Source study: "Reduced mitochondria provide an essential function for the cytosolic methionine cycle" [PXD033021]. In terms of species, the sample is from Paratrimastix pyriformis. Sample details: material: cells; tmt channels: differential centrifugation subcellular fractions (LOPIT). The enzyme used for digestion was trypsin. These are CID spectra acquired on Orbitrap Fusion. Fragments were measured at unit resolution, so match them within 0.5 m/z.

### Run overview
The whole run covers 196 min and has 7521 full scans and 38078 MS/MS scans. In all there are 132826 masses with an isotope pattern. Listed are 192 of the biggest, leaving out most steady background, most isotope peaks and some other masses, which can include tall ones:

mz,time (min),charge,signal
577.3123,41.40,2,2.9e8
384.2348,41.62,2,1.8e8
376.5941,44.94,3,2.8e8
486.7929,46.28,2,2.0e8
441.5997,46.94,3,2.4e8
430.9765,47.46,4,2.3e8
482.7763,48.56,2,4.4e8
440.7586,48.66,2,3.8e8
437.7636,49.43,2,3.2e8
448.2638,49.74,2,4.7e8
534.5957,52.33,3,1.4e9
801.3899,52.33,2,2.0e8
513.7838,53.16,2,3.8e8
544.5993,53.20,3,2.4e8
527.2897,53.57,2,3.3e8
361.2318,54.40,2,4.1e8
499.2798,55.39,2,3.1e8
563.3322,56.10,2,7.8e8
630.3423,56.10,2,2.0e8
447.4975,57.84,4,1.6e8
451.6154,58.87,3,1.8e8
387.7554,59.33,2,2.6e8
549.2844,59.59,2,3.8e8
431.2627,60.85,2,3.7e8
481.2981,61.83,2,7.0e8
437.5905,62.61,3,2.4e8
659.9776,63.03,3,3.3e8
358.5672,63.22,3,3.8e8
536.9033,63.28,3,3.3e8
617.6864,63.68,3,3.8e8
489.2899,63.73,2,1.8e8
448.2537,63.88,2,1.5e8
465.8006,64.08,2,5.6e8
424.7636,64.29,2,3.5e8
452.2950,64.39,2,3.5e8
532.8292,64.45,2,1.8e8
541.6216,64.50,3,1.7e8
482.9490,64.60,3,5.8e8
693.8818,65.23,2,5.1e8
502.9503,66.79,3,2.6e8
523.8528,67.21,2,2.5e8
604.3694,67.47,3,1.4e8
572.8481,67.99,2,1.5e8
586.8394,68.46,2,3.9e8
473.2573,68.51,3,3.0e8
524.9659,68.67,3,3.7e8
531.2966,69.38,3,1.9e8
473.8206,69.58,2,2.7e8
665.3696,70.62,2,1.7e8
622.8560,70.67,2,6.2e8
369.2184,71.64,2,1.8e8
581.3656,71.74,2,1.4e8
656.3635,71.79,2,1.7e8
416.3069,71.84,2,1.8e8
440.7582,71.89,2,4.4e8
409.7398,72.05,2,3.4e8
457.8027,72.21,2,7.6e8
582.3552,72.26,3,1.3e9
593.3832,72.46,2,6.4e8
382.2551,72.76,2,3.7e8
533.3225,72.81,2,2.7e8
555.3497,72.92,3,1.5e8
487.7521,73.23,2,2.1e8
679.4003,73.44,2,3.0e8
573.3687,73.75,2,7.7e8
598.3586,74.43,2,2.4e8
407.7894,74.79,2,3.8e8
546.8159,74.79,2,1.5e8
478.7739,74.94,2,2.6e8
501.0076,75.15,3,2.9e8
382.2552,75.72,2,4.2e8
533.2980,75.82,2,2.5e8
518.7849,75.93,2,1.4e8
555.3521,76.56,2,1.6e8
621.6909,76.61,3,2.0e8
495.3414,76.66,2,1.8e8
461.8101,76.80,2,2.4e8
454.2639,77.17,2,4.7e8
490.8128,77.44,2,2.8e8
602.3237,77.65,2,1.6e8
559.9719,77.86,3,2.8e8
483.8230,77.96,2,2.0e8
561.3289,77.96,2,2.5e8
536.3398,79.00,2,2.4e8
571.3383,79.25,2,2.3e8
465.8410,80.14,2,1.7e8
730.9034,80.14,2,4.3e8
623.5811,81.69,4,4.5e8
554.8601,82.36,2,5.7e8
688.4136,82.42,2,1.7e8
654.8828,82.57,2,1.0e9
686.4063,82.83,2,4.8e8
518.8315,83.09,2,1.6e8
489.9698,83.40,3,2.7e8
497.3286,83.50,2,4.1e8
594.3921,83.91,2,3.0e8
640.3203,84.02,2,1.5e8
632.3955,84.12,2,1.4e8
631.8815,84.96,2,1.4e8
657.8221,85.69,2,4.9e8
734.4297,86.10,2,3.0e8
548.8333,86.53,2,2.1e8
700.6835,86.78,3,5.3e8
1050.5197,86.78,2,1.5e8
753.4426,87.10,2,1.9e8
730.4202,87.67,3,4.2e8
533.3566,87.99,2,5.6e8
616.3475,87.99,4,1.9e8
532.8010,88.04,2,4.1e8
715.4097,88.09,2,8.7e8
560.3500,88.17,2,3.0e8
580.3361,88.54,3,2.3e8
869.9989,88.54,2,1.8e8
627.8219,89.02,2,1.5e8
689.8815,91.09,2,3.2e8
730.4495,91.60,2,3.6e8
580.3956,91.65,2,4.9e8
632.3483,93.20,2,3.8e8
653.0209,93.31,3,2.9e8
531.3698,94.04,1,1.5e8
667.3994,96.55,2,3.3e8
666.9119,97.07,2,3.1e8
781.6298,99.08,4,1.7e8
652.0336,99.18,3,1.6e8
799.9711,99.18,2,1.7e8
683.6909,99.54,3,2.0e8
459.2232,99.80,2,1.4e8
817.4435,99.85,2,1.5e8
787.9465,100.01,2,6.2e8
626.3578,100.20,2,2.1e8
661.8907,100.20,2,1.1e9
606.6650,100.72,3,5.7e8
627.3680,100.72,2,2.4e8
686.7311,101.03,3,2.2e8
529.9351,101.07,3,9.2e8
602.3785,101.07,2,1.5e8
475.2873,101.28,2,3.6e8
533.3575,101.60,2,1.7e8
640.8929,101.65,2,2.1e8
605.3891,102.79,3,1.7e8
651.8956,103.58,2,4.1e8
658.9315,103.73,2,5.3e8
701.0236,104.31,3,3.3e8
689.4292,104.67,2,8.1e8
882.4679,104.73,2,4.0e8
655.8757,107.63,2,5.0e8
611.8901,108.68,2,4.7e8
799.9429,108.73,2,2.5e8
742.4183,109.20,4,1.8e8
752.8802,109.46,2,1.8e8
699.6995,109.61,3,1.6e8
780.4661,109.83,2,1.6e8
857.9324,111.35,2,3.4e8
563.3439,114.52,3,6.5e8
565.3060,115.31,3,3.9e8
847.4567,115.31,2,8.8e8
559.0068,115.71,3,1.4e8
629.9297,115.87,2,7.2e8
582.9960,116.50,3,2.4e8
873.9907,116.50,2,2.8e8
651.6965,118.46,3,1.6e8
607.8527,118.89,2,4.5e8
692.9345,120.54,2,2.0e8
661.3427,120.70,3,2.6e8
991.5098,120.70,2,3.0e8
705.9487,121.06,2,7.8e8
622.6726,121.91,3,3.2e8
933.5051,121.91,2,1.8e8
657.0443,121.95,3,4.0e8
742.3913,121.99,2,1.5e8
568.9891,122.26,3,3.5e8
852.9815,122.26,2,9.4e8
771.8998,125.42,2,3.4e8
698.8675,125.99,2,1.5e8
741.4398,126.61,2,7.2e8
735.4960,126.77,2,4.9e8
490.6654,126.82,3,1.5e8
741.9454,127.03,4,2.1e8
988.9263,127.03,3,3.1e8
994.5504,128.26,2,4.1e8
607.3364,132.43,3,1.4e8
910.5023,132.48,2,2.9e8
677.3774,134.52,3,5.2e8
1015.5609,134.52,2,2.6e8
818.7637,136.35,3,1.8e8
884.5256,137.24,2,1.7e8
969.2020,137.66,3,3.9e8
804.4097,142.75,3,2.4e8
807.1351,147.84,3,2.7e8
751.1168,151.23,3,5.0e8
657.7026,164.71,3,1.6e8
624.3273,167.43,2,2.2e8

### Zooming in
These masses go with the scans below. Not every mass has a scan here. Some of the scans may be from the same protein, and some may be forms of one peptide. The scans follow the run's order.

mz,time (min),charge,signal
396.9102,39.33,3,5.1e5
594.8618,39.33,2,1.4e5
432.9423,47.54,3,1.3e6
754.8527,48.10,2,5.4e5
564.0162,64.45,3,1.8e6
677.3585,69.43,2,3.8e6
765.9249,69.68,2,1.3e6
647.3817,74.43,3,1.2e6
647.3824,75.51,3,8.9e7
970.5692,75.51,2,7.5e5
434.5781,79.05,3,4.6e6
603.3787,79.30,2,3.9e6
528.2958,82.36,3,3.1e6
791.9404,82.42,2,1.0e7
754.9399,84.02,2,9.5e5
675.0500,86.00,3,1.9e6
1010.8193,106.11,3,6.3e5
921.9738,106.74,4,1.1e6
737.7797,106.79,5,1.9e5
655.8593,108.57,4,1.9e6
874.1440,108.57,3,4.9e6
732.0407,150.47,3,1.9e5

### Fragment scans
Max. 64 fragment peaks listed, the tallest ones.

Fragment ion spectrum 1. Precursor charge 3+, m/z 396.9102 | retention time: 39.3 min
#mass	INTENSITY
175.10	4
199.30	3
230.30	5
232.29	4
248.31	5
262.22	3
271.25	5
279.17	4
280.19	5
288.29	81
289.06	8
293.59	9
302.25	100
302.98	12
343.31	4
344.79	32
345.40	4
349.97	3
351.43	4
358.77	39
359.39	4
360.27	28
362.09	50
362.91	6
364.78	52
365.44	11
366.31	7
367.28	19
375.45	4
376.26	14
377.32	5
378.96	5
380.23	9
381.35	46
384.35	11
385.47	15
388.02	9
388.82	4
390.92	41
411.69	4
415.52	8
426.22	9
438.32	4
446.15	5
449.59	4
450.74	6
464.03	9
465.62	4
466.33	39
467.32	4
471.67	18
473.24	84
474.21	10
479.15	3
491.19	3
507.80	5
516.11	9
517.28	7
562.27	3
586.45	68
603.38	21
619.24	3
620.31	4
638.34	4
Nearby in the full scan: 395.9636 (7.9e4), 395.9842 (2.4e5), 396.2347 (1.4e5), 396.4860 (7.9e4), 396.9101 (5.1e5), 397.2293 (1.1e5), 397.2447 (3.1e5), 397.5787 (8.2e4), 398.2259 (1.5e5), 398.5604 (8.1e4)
Proposed peptides: {"(+229.16)-HVHILQGR": "99%"}
Labelled peaks: y1 at 175.10, y5(2+) at 293.59, b3(2+) at 302.25, b4(2+) at 358.77, y3 at 360.27, y6(2+) at 362.09, b1 at 367.28, precursor-18(3+) at 390.92, a2 at 438.32, b2 at 466.33, b2 13C at 467.32, y4 at 473.24, y4 13C at 474.21, b7(2+) at 507.80, y5 at 586.45, b3 at 603.38

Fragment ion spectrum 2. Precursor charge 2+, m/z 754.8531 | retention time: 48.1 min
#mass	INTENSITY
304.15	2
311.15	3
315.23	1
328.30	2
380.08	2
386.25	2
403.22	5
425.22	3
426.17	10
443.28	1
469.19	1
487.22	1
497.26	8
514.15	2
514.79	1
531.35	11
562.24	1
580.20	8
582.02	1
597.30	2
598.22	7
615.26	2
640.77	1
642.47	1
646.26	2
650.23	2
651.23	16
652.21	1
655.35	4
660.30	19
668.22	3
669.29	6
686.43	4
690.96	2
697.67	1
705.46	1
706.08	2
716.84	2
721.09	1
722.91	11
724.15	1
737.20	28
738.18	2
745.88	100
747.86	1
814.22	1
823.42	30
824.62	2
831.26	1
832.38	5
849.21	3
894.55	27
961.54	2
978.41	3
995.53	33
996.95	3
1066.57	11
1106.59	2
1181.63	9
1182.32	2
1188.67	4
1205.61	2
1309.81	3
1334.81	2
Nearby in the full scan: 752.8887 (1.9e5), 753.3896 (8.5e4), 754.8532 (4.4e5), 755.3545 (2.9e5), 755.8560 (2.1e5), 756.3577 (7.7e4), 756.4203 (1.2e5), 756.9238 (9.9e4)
Proposed peptides: {"QAQDATAYEQVER": "99%"}
Labelled peaks: y2 at 304.15, b3-17 at 311.15, y3 at 403.22, b4-18 at 425.22, b4-17 at 426.17, b5-17 at 497.26, b5 at 514.15, y4 at 531.35, b6-18 at 597.30, b6-17 at 598.22, y11(2+) at 655.35, y5 at 660.30, b7-18 at 668.22, b7-17 at 669.29, b7 at 686.43, precursor-18(2+) at 745.88, y6 at 823.42, y6 13C at 824.62, b8-17 at 832.38, b8 at 849.21, y7 at 894.55, y8 at 995.53, y9 at 1066.57, b10 at 1106.59, y10 at 1181.63, b11-17 at 1188.67, y11 at 1309.81

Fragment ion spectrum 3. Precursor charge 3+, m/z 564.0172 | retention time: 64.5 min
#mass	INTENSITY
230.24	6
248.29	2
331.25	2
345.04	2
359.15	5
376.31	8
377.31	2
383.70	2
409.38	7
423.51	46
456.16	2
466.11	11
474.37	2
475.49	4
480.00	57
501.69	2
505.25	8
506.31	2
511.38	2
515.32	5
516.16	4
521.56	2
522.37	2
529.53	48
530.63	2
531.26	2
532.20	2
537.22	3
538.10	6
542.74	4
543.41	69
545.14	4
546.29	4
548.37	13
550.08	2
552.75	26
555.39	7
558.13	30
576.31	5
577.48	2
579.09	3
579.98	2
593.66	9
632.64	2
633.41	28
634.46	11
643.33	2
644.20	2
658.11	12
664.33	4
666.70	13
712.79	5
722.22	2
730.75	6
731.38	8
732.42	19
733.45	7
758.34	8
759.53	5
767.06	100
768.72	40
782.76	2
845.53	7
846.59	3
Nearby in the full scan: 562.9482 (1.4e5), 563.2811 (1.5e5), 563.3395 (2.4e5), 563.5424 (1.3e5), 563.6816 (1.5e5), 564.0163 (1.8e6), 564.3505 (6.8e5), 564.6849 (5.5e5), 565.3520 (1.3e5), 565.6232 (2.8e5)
Proposed peptides: {"(+229.16)-EK(+229.16)EIVGAEK(+229.16)": "99%"}
Labelled peaks: y1 at 376.31, y1 13C at 377.31, y6(2+) or b3(2+) at 423.51, b4(2+) at 480.00, y2 at 505.25, y2 13C at 506.31, b5(2+) at 529.53, y3 at 576.31, y3 13C at 577.48, b7(2+) at 593.66, y4 at 633.41, y4 13C at 634.46, b8(2+) at 658.11, y8(2+) at 666.70, y5 at 732.42, y5 13C at 733.45

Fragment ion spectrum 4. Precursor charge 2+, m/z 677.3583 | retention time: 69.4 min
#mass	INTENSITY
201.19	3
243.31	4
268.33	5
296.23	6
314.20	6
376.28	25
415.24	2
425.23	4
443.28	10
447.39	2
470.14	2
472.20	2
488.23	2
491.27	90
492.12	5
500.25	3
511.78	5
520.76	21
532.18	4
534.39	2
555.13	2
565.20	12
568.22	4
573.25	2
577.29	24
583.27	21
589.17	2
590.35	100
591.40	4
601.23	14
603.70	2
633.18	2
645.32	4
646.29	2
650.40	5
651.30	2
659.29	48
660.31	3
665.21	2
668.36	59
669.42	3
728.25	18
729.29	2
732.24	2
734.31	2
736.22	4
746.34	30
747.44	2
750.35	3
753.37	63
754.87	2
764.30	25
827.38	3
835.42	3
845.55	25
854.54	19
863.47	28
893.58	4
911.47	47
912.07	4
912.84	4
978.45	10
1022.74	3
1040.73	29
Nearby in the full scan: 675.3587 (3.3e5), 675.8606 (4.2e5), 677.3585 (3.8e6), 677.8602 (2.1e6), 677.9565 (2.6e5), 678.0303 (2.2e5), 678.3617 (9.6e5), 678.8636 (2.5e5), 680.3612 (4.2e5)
Proposed peptides: {"EAIEGTYVDK(+229.16)": "99%"}
Labelled peaks: b2 at 201.19, b3-18 at 296.23, b3 at 314.20, y1 at 376.28, b4-18 at 425.23, b4 at 443.28, a5 at 472.20, y2 at 491.27, y2 13C at 492.12, b5 at 500.25, y7(2+) at 520.76, y8(2+) at 577.29, b6-18 at 583.27, y3 at 590.35, y3 13C at 591.40, b6 at 601.23, precursor-18(2+) at 668.36, b7-18 at 746.34, b7-18 13C at 747.44, y4 at 753.37, b7 at 764.30, a8 at 835.42, b8-18 at 845.55, y5 at 854.54, b8 at 863.47, y6-18 at 893.58, y6 at 911.47, b9 at 978.45, y7 at 1040.73

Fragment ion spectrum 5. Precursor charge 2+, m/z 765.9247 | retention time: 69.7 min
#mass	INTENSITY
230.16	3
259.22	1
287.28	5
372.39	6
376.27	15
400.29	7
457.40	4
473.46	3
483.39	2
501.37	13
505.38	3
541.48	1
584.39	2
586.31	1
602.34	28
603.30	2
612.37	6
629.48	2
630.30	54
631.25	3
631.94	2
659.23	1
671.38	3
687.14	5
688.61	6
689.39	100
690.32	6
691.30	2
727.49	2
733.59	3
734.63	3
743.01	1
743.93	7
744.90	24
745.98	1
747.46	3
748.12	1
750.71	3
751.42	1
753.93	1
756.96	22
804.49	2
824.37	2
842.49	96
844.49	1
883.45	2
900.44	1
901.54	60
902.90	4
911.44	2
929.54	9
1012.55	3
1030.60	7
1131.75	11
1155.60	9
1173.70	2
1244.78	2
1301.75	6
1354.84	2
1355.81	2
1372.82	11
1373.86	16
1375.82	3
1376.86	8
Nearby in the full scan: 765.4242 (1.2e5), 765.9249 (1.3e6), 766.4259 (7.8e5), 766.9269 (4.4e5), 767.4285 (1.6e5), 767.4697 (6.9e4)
Proposed peptides: {"(+229.16)-GLTEPDSPEK(+229.16)": "99%"}
Labelled peaks: a1 at 259.22, b1 at 287.28, a2 at 372.39, y1 at 376.27, b2 at 400.29, a3 at 473.46, b3-18 at 483.39, b3 at 501.37, y2 at 505.38, y3 at 602.34, y3 13C at 603.30, b4-18 at 612.37, b4 at 630.30, b4 13C at 631.25, y4-18 at 671.38, y4 at 689.39, y4 13C at 690.32, b5 at 727.49, precursor-18(2+) at 756.96, b6-18 at 824.37, b6 at 842.49, y6 at 901.54, b7 at 929.54, y7-18 at 1012.55, y7 at 1030.60, y8 at 1131.75, b9 at 1155.60

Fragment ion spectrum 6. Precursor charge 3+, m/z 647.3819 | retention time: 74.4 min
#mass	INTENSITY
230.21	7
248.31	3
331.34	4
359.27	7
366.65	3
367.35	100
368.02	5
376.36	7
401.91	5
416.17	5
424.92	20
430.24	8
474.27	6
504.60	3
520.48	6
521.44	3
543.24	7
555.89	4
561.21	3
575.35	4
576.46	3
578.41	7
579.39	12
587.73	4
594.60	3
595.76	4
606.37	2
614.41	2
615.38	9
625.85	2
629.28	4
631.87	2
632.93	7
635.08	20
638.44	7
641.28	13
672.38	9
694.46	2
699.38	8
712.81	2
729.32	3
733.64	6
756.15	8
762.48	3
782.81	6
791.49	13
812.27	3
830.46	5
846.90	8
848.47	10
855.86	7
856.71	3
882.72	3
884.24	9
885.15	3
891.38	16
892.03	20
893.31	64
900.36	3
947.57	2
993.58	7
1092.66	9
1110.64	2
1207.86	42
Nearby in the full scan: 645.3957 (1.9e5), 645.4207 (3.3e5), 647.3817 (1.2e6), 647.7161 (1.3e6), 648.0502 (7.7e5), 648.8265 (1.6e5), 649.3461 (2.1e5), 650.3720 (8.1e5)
Proposed peptides: {"(+229.16)-EAIEGTYVDK(+229.16)K(+229.16)": "99%"}
Labelled peaks: y2(2+) at 367.35, y1 at 376.36, y3(2+) at 424.92, b2 at 430.24, b3 at 543.24, y5(2+) at 555.89, y6(2+) at 606.37, y7(2+) at 635.08, precursor-18(3+) at 641.28, b4 at 672.38, y8(2+) at 699.38, b5 at 729.32, y2 at 733.64, y9(2+) at 756.15, y10(2+) at 791.49, y3 at 848.47, y4 at 947.57, b7 at 993.58, b8 at 1092.66, y5 at 1110.64, b9 at 1207.86

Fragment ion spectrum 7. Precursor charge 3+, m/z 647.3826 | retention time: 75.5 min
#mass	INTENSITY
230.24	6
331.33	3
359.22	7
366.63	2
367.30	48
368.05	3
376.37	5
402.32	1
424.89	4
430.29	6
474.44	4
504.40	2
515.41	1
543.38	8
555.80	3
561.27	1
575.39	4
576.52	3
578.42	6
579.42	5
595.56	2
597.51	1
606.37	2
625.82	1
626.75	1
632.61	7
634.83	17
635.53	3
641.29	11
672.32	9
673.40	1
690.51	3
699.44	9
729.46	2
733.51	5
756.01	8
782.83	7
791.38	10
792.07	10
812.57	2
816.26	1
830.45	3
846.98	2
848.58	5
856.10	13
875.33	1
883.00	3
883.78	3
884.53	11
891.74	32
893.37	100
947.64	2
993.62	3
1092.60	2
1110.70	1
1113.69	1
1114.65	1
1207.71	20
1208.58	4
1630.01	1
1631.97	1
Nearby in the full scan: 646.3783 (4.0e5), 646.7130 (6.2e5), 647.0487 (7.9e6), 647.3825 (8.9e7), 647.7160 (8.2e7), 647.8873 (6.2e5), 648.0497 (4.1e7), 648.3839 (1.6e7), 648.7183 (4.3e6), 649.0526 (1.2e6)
The same precursor as scan 6. Shared peaks include that scan's y4, y5, y5(2+), y6(2+), y7(2+), y8(2+), y9(2+) and y10(2+).
Proposed peptides: {"(+229.16)-EAIEGTYVDK(+229.16)K(+229.16)": "99%"}
Labelled peaks: a1 at 331.33, b1 at 359.22, y2(2+) at 367.30, y1 at 376.37, y3(2+) at 424.89, b2 at 430.29, y4(2+) at 474.44, b3 at 543.38, y5(2+) at 555.80, b9-18(2+) at 595.56, y6(2+) at 606.37, y7(2+) at 634.83, precursor-18(3+) at 641.29, b4 at 672.32, b4 13C at 673.40, y8-18(2+) at 690.51, y8(2+) at 699.44, b5 at 729.46, y2 at 733.51, y9(2+) at 756.01, y10(2+) at 791.38, b6 at 830.45, y3 at 848.58, y4 at 947.64, b7 at 993.62, b8 at 1092.60, y5 at 1110.70, b9 at 1207.71, b9 13C at 1208.58

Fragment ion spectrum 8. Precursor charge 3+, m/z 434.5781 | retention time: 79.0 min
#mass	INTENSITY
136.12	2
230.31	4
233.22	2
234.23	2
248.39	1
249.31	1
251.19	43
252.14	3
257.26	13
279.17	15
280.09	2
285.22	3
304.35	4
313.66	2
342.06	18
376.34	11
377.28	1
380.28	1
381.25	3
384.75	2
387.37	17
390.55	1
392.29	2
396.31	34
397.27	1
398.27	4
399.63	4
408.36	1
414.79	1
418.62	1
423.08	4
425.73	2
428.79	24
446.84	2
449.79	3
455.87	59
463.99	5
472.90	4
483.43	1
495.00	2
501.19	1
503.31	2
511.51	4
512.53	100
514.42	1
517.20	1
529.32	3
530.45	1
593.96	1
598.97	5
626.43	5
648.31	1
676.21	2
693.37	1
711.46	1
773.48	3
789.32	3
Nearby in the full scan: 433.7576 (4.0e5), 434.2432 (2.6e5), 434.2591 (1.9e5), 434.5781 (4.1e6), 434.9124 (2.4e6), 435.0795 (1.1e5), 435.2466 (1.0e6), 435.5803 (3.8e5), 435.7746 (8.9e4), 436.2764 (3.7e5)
Proposed peptides: {"DYLHFIHK(+229.16)": "99%"}
Labelled peaks: immonium Y at 136.12, a2 at 251.19, y2(2+) at 257.26, b2 at 279.17, y6(3+) at 342.06, y1 at 376.34, y1 13C at 377.28, y4(2+) at 387.37, b3 at 392.29, y7(3+) at 396.31, precursor-18(3+) at 428.79, y5(2+) at 455.87, b7(2+) at 463.99, y6(2+) at 512.53, b4 at 529.32, b4 13C at 530.45, y3 at 626.43, y4 at 773.48, b6 at 789.32

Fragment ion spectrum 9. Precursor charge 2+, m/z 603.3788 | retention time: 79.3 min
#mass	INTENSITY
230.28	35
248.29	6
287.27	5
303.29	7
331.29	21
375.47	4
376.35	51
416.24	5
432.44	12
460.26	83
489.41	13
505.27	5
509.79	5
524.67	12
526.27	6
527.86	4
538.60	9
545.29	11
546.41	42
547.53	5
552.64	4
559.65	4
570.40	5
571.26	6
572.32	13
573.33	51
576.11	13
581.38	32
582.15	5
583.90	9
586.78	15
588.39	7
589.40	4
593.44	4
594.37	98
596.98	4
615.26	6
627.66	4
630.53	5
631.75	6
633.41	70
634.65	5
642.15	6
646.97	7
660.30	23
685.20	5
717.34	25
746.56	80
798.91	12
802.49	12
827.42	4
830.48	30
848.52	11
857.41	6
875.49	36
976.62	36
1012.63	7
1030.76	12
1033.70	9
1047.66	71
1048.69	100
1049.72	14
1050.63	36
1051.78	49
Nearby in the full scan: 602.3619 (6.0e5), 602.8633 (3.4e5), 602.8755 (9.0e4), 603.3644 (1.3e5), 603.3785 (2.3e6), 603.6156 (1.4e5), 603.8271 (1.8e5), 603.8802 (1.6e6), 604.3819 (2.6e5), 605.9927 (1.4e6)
Proposed peptides: {"(+229.16)-TELSGLK(+229.16)": "99%"}
Labelled peaks: a1 at 303.29, b1 at 331.29, y1 at 376.35, a2 at 432.44, b2 at 460.26, y2 at 489.41, a3 at 545.29, y3 at 546.41, y3 13C at 547.53, b3 at 573.33, precursor-18(2+) at 594.37, y4-18 at 615.26, y4 at 633.41, b4 at 660.30, b5 at 717.34, y5 at 746.56, a6 at 802.49, b6 at 830.48, y6-18 at 857.41, y6 at 875.49

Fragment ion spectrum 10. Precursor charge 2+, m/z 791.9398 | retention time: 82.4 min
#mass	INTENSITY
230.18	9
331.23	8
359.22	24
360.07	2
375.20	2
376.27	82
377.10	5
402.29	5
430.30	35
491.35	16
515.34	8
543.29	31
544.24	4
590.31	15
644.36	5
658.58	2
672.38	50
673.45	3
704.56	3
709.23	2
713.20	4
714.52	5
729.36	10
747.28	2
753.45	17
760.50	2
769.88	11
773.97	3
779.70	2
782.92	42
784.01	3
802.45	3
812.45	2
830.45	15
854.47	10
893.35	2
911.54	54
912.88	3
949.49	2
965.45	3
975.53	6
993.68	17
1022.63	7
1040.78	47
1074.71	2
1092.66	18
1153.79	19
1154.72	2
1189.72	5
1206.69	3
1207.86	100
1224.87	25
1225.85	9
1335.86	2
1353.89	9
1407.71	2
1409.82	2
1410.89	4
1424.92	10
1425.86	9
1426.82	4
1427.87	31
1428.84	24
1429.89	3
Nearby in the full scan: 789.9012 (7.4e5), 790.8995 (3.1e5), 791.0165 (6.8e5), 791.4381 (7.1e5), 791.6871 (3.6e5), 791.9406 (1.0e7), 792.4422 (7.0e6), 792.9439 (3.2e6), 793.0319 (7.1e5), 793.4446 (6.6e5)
Compared with scan 4, the neutral mass is about 229.16 Da heavier. Recurring here: scan 4's y1, y2, y3, y4, y5, y6 and y7. Shifted by that mass: that scan's b2 to 430.30, b3 to 543.29, b4 to 672.38, b5 to 729.36, b6 to 830.45.
Proposed peptides: {"(+229.16)-EAIEGTYVDK(+229.16)": "99%"}
Labelled peaks: a1 at 331.23, b1 at 359.22, b1 13C at 360.07, y1 at 376.27, y1 13C at 377.10, a2 at 402.29, b2 at 430.30, y2 at 491.35, a3 at 515.34, b3 at 543.29, b3 13C at 544.24, y3 at 590.31, a4 at 644.36, b4 at 672.38, b4 13C at 673.45, b5 at 729.36, y4 at 753.45, precursor-18(2+) at 782.92, a6 at 802.45, b6-18 at 812.45, b6 at 830.45, y5 at 854.47, y6 at 911.54, a7 at 965.45, b7-18 at 975.53, b7 at 993.68, y7-18 at 1022.63, y7 at 1040.78, b8 at 1092.66, y8 at 1153.79, y8 13C at 1154.72, b9-18 at 1189.72, y9-18 at 1206.69, y9 at 1224.87, y9 13C at 1225.85

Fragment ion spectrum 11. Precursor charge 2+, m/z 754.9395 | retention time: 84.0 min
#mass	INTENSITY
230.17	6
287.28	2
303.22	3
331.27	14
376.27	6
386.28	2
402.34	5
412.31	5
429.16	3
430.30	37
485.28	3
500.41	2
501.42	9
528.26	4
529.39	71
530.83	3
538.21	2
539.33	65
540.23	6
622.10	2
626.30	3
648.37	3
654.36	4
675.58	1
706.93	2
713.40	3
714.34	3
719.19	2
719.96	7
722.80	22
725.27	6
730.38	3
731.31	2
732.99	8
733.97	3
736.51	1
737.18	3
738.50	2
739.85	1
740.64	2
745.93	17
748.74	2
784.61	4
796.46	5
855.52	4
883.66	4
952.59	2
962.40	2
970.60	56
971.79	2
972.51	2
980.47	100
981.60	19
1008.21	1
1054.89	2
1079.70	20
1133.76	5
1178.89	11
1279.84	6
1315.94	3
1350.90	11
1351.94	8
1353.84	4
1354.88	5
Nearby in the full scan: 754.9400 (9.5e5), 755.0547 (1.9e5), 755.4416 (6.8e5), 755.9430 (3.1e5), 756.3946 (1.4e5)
Proposed peptides: {"(+229.16)-TVVPSAADYK(+229.16)": "99%"}
Labelled peaks: a1 at 303.22, b1 at 331.27, y1 at 376.27, a2 at 402.34, b2-18 at 412.31, b2 at 430.30, a3 at 501.42, b3 at 529.39, y2 at 539.33, y2 13C at 540.23, b4 at 626.30, y3 at 654.36, b5 at 713.40, precursor-18(2+) at 745.93, b6 at 784.61, y5 at 796.46, b7 at 855.52, b8-18 at 952.59, b8 at 970.60, b8 13C at 971.79, y7 at 980.47, y7 13C at 981.60, y8 at 1079.70, b9 at 1133.76, y9 at 1178.89

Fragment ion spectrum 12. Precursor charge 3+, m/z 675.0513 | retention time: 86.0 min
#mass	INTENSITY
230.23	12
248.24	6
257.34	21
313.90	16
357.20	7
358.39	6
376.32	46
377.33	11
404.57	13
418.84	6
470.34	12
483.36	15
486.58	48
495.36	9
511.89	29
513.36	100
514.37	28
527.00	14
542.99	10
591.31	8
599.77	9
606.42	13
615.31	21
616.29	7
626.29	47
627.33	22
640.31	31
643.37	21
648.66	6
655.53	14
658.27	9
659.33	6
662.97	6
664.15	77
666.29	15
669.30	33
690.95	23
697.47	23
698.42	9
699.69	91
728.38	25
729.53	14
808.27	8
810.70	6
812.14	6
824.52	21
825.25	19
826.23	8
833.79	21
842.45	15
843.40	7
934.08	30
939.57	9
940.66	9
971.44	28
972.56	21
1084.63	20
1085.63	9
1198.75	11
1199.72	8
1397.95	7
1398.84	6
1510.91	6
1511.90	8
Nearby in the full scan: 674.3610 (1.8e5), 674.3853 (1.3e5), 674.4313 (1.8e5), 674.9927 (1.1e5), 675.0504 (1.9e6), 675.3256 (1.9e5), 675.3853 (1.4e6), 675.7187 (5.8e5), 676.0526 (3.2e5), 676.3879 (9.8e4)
Proposed peptides: {"(+229.16)-QGAEINELNQAIHK(+229.16)": "99%"}
Labelled peaks: y2(2+) at 257.34, y3(2+) at 313.90, y1 at 376.32, y1 13C at 377.33, y6(2+) or y10(3+) at 470.34, b7(2+) at 486.58, y2-18 at 495.36, y2 at 513.36, y2 13C at 514.37, y7(2+) at 527.00, b8(2+) at 542.99, b9(2+) at 599.77, b4 at 615.31, b4 13C at 616.29, y3 at 626.29, y3 13C at 627.33, y9(2+) at 648.66, b10(2+) at 664.15, precursor-18(3+) at 669.30, y4 at 697.47, y4 13C at 698.42, b11(2+) at 699.69, b5 at 728.38, b5 13C at 729.53, y13(2+) at 833.79, b6 at 842.45, b6 13C at 843.40, y6 at 939.57, b7 at 971.44, b7 13C at 972.56, b8 at 1084.63, b8 13C at 1085.63, b9 at 1198.75, b9 13C at 1199.72, b11 at 1397.95, b11 13C at 1398.84, b12 at 1510.91

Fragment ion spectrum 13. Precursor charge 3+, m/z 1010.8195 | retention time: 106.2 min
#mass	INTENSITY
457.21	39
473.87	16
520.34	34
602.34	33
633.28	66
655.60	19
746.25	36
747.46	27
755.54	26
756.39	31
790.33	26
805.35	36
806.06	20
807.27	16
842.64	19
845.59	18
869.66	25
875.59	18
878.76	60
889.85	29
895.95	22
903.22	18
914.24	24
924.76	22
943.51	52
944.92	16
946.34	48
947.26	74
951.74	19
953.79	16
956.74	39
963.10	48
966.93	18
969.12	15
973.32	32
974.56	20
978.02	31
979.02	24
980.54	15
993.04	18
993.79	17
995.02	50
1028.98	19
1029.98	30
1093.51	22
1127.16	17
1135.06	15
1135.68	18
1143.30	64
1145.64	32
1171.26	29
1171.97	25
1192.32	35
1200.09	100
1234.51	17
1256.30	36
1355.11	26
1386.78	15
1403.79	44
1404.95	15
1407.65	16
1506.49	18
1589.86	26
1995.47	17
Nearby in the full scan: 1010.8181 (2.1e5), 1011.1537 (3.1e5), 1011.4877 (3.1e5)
Proposed peptides: {"(+229.16)-NIPVHC(+57.02)SPC(+57.02)FSVEEGDQVIIGQC(+57.02)R": "99%"}
Labelled peaks: b2 at 457.21, y4 at 520.34, y5 at 633.28, y6 at 746.25, b5 at 790.33, b12-18(2+) at 805.35, y7 at 845.59, b13(2+) at 878.76, b14(2+) at 943.51, b15-18(2+) at 963.10, y8 at 973.32, b17(2+) at 1093.51, b18(2+) at 1143.30, y10 at 1145.64, b20(2+) at 1256.30, y12 at 1403.79, y12 13C at 1404.95, y14 at 1589.86

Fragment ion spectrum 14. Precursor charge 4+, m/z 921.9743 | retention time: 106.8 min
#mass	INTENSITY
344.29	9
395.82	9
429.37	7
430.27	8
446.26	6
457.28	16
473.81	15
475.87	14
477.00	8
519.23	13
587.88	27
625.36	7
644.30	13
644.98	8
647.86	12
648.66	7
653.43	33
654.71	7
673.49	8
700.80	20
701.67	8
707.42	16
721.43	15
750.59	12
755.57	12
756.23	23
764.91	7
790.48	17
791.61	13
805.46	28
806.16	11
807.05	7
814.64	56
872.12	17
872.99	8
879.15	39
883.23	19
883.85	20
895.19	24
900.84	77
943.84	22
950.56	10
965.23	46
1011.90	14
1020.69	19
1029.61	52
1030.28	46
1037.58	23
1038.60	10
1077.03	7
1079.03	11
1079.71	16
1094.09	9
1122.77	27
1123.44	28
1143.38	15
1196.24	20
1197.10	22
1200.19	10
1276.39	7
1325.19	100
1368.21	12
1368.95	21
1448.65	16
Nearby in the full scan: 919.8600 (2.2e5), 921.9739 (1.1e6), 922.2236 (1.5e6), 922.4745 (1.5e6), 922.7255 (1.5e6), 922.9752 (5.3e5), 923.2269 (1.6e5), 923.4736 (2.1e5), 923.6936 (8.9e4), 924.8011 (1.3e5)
Against scan 13, the neutral mass is about 654.43 Da heavier. The peaks in common include scan 13's b2, b5, b13(2+), b14(2+) and b18(2+).
Proposed peptides: {"(+229.16)-NIPVHC(+57.02)SPC(+57.02)FSVEEGDQVIIGQC(+57.02)RPLSK(+229.16)": "99%"}
Labelled peaks: b1 at 344.29, b5(2+) at 395.82, a2 at 429.37, y2-17 at 446.26, b2 at 457.28, b6(2+) at 475.87, b7(2+) at 519.23, y8(2+) at 587.88, a4 at 625.36, b9(2+) at 647.86, b4 at 653.43, y4 at 673.49, b10(2+) at 721.43, y11(2+) at 750.59, b11(2+) at 764.91, b5 at 790.48, b12(2+) or y12(2+) at 814.64, y13(2+) at 872.12, b13(2+) at 879.15, y21(3+) at 883.85, y14(2+) at 900.84, b14(2+) at 943.84, b6 at 950.56, y15(2+) at 965.23, y24(3+) at 1011.90, y16(2+) or b16(2+) at 1029.61, b7 at 1037.58, b7 13C at 1038.60, y26(3+) at 1077.03, y17(2+) at 1079.03, y18(2+) at 1122.77, b18(2+) at 1143.38, y19(2+) at 1196.24, y22(2+) at 1368.21, y23(2+) at 1448.65

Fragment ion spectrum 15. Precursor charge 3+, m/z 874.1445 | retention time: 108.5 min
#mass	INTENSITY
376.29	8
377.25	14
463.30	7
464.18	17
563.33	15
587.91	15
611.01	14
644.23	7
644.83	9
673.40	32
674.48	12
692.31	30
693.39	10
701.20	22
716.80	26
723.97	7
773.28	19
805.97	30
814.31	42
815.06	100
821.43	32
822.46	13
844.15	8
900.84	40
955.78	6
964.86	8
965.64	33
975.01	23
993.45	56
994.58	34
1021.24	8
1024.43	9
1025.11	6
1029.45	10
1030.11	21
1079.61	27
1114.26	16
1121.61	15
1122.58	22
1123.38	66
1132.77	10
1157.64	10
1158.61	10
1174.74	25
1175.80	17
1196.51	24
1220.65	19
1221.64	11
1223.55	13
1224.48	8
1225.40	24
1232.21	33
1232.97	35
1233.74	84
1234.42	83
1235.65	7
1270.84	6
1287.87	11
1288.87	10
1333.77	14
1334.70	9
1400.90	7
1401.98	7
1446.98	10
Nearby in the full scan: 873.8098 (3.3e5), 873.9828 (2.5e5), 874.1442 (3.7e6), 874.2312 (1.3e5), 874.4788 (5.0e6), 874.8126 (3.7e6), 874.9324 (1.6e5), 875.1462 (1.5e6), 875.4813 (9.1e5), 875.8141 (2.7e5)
Compared with scan 14, this peptide measures about 1064.46 Da lighter. Shared peaks include scan 14's y4, y8(2+), y14(2+) and y18(2+). Moved by the same mass, divided by the ion's charge: that scan's b18(2+) to 611.01 (b9(2+) here).
Proposed peptides: {"(+229.16)-FSVEEGDQVIIGQC(+57.02)RPLSK(+229.16)": "99%"}
Labelled peaks: y1 at 376.29, b1 at 377.25, y2 at 463.30, b2 at 464.18, b3 at 563.33, y8(2+) at 587.91, b9(2+) at 611.01, y9(2+) at 644.83, y4 at 673.40, y4 13C at 674.48, b4 at 692.31, b4 13C at 693.39, y10(2+) at 701.20, b11(2+) at 723.97, y12(2+) at 814.31, b5 at 821.43, b5 13C at 822.46, y14(2+) at 900.84, b7 at 993.45, b7 13C at 994.58, y16(2+) at 1029.45, b8 at 1121.61, y18(2+) at 1122.58, b18(2+) at 1123.38, y8-17 at 1157.64, y8 at 1174.74, y8 13C at 1175.80, b9 at 1220.65, b9 13C at 1221.64, y9-17 at 1270.84, y9 at 1287.87, y9 13C at 1288.87, b10 at 1333.77, b10 13C at 1334.70, y10 at 1400.90, y10 13C at 1401.98

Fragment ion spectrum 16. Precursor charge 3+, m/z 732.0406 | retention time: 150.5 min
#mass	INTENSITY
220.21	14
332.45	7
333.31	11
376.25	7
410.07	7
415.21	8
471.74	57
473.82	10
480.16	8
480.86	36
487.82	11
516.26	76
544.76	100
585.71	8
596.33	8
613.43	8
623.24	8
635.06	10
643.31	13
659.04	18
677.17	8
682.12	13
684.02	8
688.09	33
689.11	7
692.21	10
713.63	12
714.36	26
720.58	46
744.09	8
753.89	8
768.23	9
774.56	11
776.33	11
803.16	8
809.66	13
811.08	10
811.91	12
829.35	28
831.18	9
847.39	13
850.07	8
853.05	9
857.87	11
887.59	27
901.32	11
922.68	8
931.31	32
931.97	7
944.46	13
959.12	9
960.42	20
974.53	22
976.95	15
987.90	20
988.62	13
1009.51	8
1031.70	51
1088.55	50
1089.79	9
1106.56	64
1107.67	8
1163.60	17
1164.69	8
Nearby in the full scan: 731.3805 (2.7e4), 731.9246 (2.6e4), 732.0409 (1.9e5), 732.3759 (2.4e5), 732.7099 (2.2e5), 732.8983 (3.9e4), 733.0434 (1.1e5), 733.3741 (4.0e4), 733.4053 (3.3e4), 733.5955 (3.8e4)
Proposed peptides: not identified

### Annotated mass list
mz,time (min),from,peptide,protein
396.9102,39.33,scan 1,(+229.16)-HVHILQGR,Cilia- and flagella-associated protein 58 (A0ABQ8UAD3)
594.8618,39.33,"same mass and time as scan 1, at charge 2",(+229.16)-HVHILQGR,Cilia- and flagella-associated protein 58 (A0ABQ8UAD3)
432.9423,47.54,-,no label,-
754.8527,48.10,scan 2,QAQDATAYEQVER,40S ribosomal protein S11 (A0ABQ8UUB4)
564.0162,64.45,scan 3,(+229.16)-EK(+229.16)EIVGAEK(+229.16),Cilia- and flagella-associated protein 58 (A0ABQ8UAD3)
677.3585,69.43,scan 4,EAIEGTYVDK(+229.16),40S ribosomal protein S11 (A0ABQ8UUB4)
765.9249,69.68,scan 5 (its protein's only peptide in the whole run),(+229.16)-GLTEPDSPEK(+229.16),Uncharacterized protein (A0ABQ8URQ1) (rests on one peptide)
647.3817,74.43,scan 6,(+229.16)-EAIEGTYVDK(+229.16)K(+229.16),40S ribosomal protein S11 (A0ABQ8UUB4)
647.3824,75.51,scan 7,(+229.16)-EAIEGTYVDK(+229.16)K(+229.16),40S ribosomal protein S11 (A0ABQ8UUB4)
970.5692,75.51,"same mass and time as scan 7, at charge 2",(+229.16)-EAIEGTYVDK(+229.16)K(+229.16),40S ribosomal protein S11 (A0ABQ8UUB4)
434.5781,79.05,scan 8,DYLHFIHK(+229.16),40S ribosomal protein S11 (A0ABQ8UUB4)
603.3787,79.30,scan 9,(+229.16)-TELSGLK(+229.16),Cilia- and flagella-associated protein 58 (A0ABQ8UAD3)
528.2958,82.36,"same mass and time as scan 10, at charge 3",(+229.16)-EAIEGTYVDK(+229.16),40S ribosomal protein S11 (A0ABQ8UUB4)
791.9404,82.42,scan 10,(+229.16)-EAIEGTYVDK(+229.16),40S ribosomal protein S11 (A0ABQ8UUB4)
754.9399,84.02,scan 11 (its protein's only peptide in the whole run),(+229.16)-TVVPSAADYK(+229.16),Heat shock protein 70 (A0ABQ8URM6) (rests on one peptide)
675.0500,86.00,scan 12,(+229.16)-QGAEINELNQAIHK(+229.16),Cilia- and flagella-associated protein 58 (A0ABQ8UAD3)
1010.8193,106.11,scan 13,(+229.16)-NIPVHC(+57.02)SPC(+57.02)FSVEEGDQVIIGQC(+57.02)R,40S ribosomal protein S11 (A0ABQ8UUB4)
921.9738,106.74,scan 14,(+229.16)-NIPVHC(+57.02)SPC(+57.02)FSVEEGDQVIIGQC(+57.02)RPLSK(+229.16),40S ribosomal protein S11 (A0ABQ8UUB4)
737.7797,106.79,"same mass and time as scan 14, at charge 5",(+229.16)-NIPVHC(+57.02)SPC(+57.02)FSVEEGDQVIIGQC(+57.02)RPLSK(+229.16),40S ribosomal protein S11 (A0ABQ8UUB4)
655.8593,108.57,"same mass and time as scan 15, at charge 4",(+229.16)-FSVEEGDQVIIGQC(+57.02)RPLSK(+229.16),40S ribosomal protein S11 (A0ABQ8UUB4)
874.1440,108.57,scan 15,(+229.16)-FSVEEGDQVIIGQC(+57.02)RPLSK(+229.16),40S ribosomal protein S11 (A0ABQ8UUB4)
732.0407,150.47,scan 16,no label,-

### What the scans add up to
- Scans 1, 3, 9 and 12: 4 peptides of Cilia- and flagella-associated protein 58 (PAPYR_8556, A0ABQ8UAD3). These scans cover residues 317-330, 404-412, 431-437 and 708-715 of its 910 residues.
- Scans 2, 4, 6, 7, 8, 10, 13, 14 and 15: 7 peptides of 40S ribosomal protein S11 (PAPYR_2802, A0ABQ8UUB4). These scans cover residues 17-29, 69-79, 111-118 and 128-155 of its 177 residues.